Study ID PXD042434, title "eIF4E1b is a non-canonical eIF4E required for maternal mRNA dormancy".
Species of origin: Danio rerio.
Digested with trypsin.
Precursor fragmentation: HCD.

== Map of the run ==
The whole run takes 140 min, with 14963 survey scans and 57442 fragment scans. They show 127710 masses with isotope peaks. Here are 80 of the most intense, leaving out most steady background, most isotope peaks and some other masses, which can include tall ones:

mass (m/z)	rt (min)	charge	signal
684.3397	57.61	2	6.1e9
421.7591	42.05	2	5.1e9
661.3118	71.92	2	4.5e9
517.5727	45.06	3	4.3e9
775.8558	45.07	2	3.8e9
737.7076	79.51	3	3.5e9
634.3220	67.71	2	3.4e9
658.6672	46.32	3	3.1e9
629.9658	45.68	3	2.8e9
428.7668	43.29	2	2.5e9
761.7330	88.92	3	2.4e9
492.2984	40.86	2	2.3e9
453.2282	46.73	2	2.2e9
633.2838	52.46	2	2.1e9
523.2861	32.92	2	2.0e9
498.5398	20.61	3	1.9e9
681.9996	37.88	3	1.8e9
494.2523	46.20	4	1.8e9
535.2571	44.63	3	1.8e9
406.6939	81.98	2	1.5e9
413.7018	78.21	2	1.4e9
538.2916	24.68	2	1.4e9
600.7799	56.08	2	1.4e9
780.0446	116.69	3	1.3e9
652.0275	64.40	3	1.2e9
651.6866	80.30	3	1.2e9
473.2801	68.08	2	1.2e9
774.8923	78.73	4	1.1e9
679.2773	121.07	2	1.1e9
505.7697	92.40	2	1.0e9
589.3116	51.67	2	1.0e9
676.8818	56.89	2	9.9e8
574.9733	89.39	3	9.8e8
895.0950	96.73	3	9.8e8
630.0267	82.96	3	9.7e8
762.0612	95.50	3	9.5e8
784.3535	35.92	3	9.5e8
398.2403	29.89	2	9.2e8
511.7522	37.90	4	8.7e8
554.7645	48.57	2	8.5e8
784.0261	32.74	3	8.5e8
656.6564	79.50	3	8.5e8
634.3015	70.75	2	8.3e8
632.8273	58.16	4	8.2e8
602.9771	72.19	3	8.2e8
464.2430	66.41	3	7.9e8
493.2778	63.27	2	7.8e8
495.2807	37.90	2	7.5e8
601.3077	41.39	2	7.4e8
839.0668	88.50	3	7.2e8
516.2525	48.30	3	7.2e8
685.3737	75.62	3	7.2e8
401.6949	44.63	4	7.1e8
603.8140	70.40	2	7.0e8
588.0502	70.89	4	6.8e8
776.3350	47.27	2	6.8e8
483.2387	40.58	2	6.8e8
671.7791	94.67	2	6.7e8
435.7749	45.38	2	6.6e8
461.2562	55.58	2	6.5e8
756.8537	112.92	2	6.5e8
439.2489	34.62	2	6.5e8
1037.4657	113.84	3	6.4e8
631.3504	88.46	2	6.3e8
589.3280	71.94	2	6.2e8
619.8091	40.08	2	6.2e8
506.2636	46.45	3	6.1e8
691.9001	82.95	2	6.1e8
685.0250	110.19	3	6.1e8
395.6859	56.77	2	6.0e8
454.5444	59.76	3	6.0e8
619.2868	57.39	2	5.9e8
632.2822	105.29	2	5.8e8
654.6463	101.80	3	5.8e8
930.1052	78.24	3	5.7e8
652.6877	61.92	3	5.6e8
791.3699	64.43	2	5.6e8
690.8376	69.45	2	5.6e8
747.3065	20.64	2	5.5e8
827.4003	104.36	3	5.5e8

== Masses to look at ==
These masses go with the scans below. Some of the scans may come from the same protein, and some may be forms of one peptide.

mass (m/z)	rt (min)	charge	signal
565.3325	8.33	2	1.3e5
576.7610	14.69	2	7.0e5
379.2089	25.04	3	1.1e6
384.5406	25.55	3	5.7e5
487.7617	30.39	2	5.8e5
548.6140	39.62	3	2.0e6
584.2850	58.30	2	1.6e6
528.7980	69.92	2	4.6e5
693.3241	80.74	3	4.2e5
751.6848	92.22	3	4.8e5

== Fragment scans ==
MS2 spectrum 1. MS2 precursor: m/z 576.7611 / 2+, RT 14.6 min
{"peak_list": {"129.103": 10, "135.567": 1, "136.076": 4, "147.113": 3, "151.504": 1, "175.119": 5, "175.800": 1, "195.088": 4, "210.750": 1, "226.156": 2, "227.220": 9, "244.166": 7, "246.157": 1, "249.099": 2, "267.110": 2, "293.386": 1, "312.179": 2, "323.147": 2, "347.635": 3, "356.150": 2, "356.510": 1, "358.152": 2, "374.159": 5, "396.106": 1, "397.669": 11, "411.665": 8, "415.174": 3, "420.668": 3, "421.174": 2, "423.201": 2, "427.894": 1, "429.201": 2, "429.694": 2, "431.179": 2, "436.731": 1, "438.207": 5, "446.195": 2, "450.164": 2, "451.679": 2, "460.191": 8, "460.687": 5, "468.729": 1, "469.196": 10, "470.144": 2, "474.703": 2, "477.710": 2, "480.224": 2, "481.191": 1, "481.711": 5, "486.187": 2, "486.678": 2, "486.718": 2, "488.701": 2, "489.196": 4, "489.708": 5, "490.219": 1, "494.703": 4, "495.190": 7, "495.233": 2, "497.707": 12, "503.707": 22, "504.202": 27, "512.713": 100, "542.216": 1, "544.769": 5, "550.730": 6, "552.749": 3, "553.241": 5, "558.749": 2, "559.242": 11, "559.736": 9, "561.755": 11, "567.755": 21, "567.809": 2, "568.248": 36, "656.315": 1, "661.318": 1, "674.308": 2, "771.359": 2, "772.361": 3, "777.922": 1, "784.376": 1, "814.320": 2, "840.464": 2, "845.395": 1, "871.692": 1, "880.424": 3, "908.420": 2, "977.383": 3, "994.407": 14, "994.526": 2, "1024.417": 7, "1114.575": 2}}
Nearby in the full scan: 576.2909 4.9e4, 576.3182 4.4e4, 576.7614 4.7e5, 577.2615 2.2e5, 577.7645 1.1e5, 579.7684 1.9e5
Fragment ions: no ion series assigned
Top candidate: not identified

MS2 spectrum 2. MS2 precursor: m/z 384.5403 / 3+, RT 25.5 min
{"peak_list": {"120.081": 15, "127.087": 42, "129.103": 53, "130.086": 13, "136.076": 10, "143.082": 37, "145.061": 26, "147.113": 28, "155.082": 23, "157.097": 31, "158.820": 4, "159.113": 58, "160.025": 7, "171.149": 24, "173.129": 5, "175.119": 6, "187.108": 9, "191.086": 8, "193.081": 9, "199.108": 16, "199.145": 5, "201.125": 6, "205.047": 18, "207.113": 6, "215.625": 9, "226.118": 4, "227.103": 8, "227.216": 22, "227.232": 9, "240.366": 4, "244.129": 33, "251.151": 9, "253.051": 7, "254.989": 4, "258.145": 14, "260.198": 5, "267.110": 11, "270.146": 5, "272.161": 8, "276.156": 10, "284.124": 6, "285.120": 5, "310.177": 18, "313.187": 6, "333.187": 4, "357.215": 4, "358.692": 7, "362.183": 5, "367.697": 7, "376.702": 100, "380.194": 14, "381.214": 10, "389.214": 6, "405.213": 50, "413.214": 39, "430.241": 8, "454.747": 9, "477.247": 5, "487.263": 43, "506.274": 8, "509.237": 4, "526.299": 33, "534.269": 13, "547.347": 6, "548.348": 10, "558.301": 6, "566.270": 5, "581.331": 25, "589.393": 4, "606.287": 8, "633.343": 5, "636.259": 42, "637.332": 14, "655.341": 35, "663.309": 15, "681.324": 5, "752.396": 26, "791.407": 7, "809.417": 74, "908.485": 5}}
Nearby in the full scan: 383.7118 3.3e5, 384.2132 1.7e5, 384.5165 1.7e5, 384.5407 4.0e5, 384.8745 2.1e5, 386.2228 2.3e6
Fragment ions: 147.113 y1+ | 276.156 y2+ | 413.214 y3+ | 207.113 y3++ | 526.299 y4+ | 655.341 y5+ | 752.396 y6+ | 376.702 y6++ | 809.417 y7+ | 405.213 y7++ | 908.485 y8+ | 454.747 y8++ | 145.061 b2+ | 244.129 b3+ | 129.103 y1-H2O+ | 130.086 y1-NH3+ | 258.145 y2-H2O+ | 637.332 y5-H2O+ | 367.697 y6-H2O++ | 791.407 y7-H2O+ | 226.118 b3-H2O+ | 127.087 int GP-CO | 155.082 int GP | 157.097 int GV | 171.149 int VV-CO | 199.108 int PE-CO | 199.145 int VV | 227.103 int PE | 251.151 int LH | 267.110 int HE | 284.124 int GPE | 313.187 int GVVG | 362.183 int ELH-H2O | 380.194 int ELH | 477.247 int PELH | 509.237 int ELHE | 606.287 int PELHE
Top candidate: SGVVGPELHEK 99%

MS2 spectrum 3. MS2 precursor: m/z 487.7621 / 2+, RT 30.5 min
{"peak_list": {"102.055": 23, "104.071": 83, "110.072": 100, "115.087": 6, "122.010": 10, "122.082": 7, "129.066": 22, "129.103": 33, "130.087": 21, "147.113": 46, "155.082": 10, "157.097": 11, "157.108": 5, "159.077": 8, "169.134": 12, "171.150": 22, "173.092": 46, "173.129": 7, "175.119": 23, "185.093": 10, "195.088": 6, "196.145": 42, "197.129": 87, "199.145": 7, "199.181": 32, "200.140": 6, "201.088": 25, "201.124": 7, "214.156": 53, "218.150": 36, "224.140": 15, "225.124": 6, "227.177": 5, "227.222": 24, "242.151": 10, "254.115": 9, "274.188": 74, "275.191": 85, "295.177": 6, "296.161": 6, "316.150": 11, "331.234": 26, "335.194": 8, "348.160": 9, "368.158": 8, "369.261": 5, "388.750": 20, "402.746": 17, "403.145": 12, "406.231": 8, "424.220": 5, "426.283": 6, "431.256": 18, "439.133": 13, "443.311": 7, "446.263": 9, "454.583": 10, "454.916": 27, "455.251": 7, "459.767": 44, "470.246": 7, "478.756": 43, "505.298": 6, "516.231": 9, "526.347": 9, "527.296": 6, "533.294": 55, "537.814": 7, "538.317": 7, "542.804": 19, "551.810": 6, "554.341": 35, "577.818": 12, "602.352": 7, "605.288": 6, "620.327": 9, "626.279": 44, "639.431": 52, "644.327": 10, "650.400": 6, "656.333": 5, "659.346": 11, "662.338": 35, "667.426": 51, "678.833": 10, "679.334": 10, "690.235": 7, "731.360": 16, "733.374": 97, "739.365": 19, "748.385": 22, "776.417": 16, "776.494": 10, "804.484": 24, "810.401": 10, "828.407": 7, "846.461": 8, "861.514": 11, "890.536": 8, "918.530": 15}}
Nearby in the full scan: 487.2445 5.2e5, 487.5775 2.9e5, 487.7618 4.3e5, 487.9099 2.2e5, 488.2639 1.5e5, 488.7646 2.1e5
Fragment ions: 147.113 y1+ | 218.150 y2+ | 331.234 y3+ | 446.263 y4+ | 533.294 y5+ | 662.338 y6+ | 733.374 y7+ | 846.461 y8+ | 242.151 b2+ | 828.407 b8+ | 129.103 y1-H2O+ | 130.087 y1-NH3+ | 200.140 y2-H2O+ | 201.124 y2-NH3+ | 644.327 y6-H2O+ | 224.140 b2-H2O+ | 225.124 b2-NH3+ | 295.177 b3-H2O+ | 296.161 b3-NH3+ | 424.220 b4-H2O+ | 626.279 b6-H2O+ | 739.365 b7-H2O+ | 810.401 b8-H2O+ | 214.156 a2+ | 478.756 prec-H2O++ | 316.150 int SDL | 403.145 int AESD | 102.055 Imm-E
Top candidate: QIAESDLAK 99%

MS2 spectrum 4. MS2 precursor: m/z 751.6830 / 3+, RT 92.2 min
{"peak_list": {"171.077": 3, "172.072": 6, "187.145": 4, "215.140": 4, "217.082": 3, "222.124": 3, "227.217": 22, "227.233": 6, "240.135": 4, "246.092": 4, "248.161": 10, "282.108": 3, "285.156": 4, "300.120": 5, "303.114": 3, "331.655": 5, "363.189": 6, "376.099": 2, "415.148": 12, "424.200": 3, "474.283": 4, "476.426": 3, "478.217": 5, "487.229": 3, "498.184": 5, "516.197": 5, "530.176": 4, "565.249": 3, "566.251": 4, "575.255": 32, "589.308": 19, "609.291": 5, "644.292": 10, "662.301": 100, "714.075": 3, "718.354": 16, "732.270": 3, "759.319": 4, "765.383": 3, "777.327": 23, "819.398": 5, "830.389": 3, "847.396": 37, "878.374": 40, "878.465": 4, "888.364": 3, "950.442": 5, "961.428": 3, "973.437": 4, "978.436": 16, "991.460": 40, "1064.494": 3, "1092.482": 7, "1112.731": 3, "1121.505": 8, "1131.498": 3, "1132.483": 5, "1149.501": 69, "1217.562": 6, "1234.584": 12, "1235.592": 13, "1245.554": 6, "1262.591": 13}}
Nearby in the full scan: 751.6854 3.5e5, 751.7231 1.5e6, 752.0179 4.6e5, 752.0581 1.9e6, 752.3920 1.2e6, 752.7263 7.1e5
Fragment ions: 248.161 y2+ | 363.189 y3+ | 478.217 y4+ | 565.249 y5+ | 662.301 y6+ | 331.655 y6++ | 777.327 y7+ | 878.374 y8+ | 991.460 y9+ | 474.283 b4+ | 589.308 b5+ | 718.354 b6+ | 847.396 b7+ | 424.200 b7++ | 978.436 b8+ | 1092.482 b9+ | 1149.501 b10+ | 575.255 b10++ | 1262.591 b11+ | 644.292 y6-H2O+ | 759.319 y7-H2O+ | 487.229 y9-H2O++ | 1131.498 b10-H2O+ | 1132.483 b10-NH3+ | 566.251 b10-H2O++ | 1245.554 b11-NH3+ | 819.398 a7+ | 950.442 a8+ | 1121.505 a10+ | 1234.584 a11+ | 172.072 int NG | 187.145 int LT-CO | 215.140 int LT | 217.082 int TD | 246.092 int MN | 282.108 int DPS-H2O | 285.156 int NGI | 300.120 int DPS | 303.114 int MNG | 415.148 int DPSD | 516.197 int PSDDT | 1235.592 a11+ 13C
Top candidate: RGLFDEEMNGILTDPSDDTK 99%

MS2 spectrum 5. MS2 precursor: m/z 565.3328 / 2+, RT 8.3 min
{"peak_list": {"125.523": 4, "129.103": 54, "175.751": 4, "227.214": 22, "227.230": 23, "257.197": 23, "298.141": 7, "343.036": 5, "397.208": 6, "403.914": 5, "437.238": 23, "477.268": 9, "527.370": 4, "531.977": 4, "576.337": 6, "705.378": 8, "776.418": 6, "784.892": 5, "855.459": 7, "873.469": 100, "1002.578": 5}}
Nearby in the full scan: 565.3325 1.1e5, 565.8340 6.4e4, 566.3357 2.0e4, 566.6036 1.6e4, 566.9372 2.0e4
Fragment ions: 477.268 y5+ | 576.337 y6+ | 705.378 y7+ | 776.418 y8+ | 873.469 y9+ | 437.238 y9++ | 257.197 b2+ | 129.103 y1-H2O+ | 855.459 y9-H2O+ | 298.141 int PAE | 397.208 int PAEV
Top candidate: KKPAEVSGSVK 98%

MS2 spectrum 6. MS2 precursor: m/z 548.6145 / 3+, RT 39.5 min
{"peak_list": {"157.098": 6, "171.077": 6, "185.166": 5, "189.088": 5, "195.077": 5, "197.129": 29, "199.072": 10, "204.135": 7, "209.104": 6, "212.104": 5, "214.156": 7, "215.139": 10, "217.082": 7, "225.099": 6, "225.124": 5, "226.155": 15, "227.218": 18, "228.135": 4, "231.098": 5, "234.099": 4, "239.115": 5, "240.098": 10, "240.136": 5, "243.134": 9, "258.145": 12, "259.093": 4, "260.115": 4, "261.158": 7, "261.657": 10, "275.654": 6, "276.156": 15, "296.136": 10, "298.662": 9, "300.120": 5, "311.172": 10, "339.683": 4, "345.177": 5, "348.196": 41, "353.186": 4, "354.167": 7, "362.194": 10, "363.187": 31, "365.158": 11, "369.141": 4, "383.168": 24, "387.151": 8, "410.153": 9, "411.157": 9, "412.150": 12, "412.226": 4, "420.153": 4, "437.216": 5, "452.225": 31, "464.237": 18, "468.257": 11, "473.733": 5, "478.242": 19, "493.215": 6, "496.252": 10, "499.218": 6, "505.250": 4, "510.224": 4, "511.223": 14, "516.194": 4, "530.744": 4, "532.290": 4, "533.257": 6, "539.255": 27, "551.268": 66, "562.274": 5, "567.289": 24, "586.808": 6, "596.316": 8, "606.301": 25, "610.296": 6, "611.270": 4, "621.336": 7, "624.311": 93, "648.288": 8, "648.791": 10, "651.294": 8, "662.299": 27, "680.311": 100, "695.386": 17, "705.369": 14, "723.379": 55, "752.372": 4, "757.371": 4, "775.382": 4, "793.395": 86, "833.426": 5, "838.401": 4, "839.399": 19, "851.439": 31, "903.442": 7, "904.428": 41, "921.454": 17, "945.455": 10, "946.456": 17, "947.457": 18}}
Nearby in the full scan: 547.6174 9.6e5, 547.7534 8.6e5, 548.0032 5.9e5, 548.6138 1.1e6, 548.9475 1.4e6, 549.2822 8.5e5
Fragment ions: 276.156 y2+ | 363.187 y3+ | 464.237 y4+ | 551.268 y5+ | 680.311 y6+ | 793.395 y7+ | 921.454 y8+ | 296.136 b3+ | 383.168 b4+ | 496.252 b5+ | 567.289 b6+ | 624.311 b7+ | 723.379 b8+ | 362.194 b8++ | 851.439 b9+ | 258.145 y2-H2O+ | 345.177 y3-H2O+ | 533.257 y5-H2O+ | 662.299 y6-H2O+ | 775.382 y7-H2O+ | 903.442 y8-H2O+ | 904.428 y8-NH3+ | 452.225 y8-H2O++ | 365.158 b4-H2O+ | 478.242 b5-H2O+ | 606.301 b7-H2O+ | 705.369 b8-H2O+ | 353.186 b8-H2O++ | 833.426 b9-H2O+ | 468.257 a5+ | 596.316 a7+ | 695.386 a8+ | 157.098 int GV | 171.077 int ST-H2O | 189.088 int ST | 199.072 int ES-H2O | 215.139 int IE-CO | 217.082 int ES | 225.099 int HS | 225.124 int IE-H2O | 228.135 int VQ | 239.115 int TH | 243.134 int IE
Top candidate: GTHSIAGVQIESTSEK 99%

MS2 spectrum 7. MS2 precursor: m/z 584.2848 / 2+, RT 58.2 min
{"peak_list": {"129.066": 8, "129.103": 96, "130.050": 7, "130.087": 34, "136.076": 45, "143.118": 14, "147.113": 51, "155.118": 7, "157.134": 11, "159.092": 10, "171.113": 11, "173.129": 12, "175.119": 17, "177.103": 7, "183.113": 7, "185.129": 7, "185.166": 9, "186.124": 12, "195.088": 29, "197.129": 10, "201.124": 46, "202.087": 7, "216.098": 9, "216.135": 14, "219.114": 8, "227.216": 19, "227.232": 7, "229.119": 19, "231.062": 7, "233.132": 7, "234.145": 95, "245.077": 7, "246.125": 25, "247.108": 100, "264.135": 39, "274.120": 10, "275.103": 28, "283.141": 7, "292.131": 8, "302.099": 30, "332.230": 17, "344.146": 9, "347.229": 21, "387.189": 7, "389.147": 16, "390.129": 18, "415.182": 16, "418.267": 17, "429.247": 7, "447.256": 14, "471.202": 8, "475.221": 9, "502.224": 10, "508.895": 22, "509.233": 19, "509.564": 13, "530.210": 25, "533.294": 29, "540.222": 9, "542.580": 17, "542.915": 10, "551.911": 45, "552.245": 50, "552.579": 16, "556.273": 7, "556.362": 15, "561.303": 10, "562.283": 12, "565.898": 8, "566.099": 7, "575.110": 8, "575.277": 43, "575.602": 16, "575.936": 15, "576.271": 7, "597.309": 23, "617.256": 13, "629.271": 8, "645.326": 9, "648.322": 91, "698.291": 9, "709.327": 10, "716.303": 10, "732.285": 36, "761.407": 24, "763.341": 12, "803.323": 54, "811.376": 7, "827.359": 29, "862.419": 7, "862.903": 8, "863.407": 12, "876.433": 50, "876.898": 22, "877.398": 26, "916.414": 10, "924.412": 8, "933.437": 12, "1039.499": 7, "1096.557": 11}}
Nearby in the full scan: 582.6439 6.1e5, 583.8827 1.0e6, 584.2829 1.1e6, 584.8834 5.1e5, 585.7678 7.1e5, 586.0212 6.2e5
Fragment ions: 147.113 y1+ | 234.145 y2+ | 347.229 y3+ | 418.267 y4+ | 533.294 y5+ | 648.322 y6+ | 761.407 y7+ | 876.433 y8+ | 1039.499 y9+ | 292.131 b2+ | 129.103 y1-H2O+ | 130.087 y1-NH3+ | 216.135 y2-H2O+ | 274.120 b2-H2O+ | 275.103 b2-NH3+ | 389.147 b3-H2O+ | 390.129 b3-NH3+ | 617.256 b5-H2O+ | 732.285 b6-H2O+ | 803.323 b7-H2O+ | 916.414 b8-H2O+ | 264.135 a2+ | 575.277 prec-H2O++ | 302.099 int DDA | 344.146 int DID | 387.189 int DAIS | 415.182 int IDDA | 136.076 Imm-Y
Top candidate: QYDIDDAISK 90%

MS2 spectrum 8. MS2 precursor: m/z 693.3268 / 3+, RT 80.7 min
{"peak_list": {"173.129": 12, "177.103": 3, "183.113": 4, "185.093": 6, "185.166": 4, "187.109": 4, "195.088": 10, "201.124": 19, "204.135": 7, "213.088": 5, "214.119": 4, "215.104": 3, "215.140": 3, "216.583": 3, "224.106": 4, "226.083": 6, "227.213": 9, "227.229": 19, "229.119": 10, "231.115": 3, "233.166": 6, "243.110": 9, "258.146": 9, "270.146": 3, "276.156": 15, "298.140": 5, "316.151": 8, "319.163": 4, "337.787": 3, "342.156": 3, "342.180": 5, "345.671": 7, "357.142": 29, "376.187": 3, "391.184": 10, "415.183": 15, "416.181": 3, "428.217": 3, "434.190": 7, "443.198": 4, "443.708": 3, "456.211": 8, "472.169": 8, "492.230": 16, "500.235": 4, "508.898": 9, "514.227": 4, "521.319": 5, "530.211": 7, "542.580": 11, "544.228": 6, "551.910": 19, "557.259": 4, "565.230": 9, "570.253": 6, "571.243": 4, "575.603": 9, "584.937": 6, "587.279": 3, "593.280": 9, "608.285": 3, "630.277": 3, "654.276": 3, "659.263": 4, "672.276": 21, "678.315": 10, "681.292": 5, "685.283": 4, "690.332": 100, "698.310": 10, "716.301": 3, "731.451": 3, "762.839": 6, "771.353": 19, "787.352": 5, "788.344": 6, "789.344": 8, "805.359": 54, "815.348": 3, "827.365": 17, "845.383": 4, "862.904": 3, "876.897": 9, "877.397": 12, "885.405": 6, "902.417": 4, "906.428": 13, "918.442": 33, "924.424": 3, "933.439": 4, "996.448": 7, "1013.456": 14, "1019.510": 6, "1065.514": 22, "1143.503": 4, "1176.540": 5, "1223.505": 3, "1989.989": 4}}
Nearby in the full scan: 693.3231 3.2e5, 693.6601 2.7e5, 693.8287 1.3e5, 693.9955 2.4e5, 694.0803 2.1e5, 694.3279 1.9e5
Fragment ions: 276.156 y2+ | 391.184 y3+ | 492.230 y4+ | 593.280 y5+ | 690.332 y6+ | 345.671 y6++ | 805.359 y7+ | 918.442 y8+ | 1065.514 y9+ | 201.124 b2+ | 316.151 b3+ | 500.235 b5+ | 557.259 b6+ | 771.353 b8+ | 885.405 b9+ | 1013.456 b10+ | 258.146 y2-H2O+ | 787.352 y7-H2O+ | 1176.540 y10-NH3+ | 183.113 b2-H2O+ | 298.140 b3-H2O+ | 654.276 b7-H2O+ | 1143.503 b11-NH3+ | 173.129 a2+ | 185.093 int PS | 187.109 int DV-CO | 213.088 int DP | 214.119 int VN | 215.104 int DV | 229.119 int ID | 243.110 int NQ | 342.180 int VNQ | 357.142 int DPSG | 376.187 int FID | 415.183 int DPTT | 456.211 int PSGDV | 544.228 int PTTDE | 570.253 int PSGDVN
Top candidate: ISDPSGDVNQFIDPTTDEK 99%

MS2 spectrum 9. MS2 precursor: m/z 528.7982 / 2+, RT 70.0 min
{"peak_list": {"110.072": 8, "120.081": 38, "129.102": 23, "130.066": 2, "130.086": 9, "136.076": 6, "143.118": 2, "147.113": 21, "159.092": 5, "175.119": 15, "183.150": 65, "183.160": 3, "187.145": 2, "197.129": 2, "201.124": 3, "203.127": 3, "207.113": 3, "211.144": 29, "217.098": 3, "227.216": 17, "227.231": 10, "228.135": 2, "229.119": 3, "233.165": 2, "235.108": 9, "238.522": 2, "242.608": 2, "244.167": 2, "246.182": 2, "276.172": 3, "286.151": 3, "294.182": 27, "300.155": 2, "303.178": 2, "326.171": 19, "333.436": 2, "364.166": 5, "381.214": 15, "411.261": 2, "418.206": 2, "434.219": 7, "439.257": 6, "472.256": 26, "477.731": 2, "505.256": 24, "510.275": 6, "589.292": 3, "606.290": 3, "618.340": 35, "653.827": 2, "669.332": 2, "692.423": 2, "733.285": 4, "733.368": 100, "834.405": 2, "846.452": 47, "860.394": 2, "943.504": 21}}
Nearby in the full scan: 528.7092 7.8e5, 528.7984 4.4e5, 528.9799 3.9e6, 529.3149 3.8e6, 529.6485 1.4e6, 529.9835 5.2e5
Fragment ions: 175.119 y1+ | 303.178 y2+ | 434.219 y3+ | 505.256 y4+ | 618.340 y5+ | 733.368 y6+ | 846.452 y7+ | 943.504 y8+ | 472.256 y8++ | 211.144 b2+ | 439.257 b4+ | 286.151 y2-NH3+ | 183.150 a2+ | 411.261 a4+ | 201.124 int ID-CO | 229.119 int ID | 300.155 int DIA | 326.171 int PID
Top candidate: LPIDIAMQR 99%

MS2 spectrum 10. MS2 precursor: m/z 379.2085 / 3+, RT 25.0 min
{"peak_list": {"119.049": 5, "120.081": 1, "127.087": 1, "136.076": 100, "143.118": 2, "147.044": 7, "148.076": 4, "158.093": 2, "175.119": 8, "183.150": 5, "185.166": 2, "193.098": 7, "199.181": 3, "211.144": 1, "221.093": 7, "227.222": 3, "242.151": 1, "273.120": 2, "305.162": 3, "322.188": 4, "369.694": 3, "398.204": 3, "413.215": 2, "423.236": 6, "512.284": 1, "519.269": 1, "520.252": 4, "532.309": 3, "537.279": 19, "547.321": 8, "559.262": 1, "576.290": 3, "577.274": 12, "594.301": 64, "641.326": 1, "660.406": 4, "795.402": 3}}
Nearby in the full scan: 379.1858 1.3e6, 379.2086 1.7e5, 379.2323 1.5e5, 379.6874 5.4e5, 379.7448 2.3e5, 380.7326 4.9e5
Fragment ions: 413.215 y3+ | 512.284 y4+ | 641.326 y5+ | 369.694 y6++ | 795.402 y7+ | 398.204 y7++ | 242.151 b3+
Top candidate: AGIVGPEVHEK 90%

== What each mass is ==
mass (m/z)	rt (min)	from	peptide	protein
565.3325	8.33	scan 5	KKPAEVSGSVK	pleca
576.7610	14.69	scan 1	unknown	-
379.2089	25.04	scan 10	AGIVGPEVHEK	pleca
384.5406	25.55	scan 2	SGVVGPELHEK	pleca
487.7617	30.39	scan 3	QIAESDLAK	pleca
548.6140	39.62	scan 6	GTHSIAGVQIESTSEK	pleca
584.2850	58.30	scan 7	QYDIDDAISK	pleca
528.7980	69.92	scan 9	LPIDIAMQR	pleca
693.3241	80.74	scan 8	ISDPSGDVNQFIDPTTDEK	pleca
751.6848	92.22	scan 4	RGLFDEEMNGILTDPSDDTK	pleca

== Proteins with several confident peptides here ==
- Scans 2, 3, 4, 5, 6, 7, 8, 9 and 10: 9 peptides of Plectin (pleca, A0A8M9P1W1). These scans cover residues 2496-2504, 3230-3245, 3292-3302, 3542-3552, 3619-3629, 4020-4028, 4039-4057, 4271-4290 and 4404-4413 of its 4778 residues.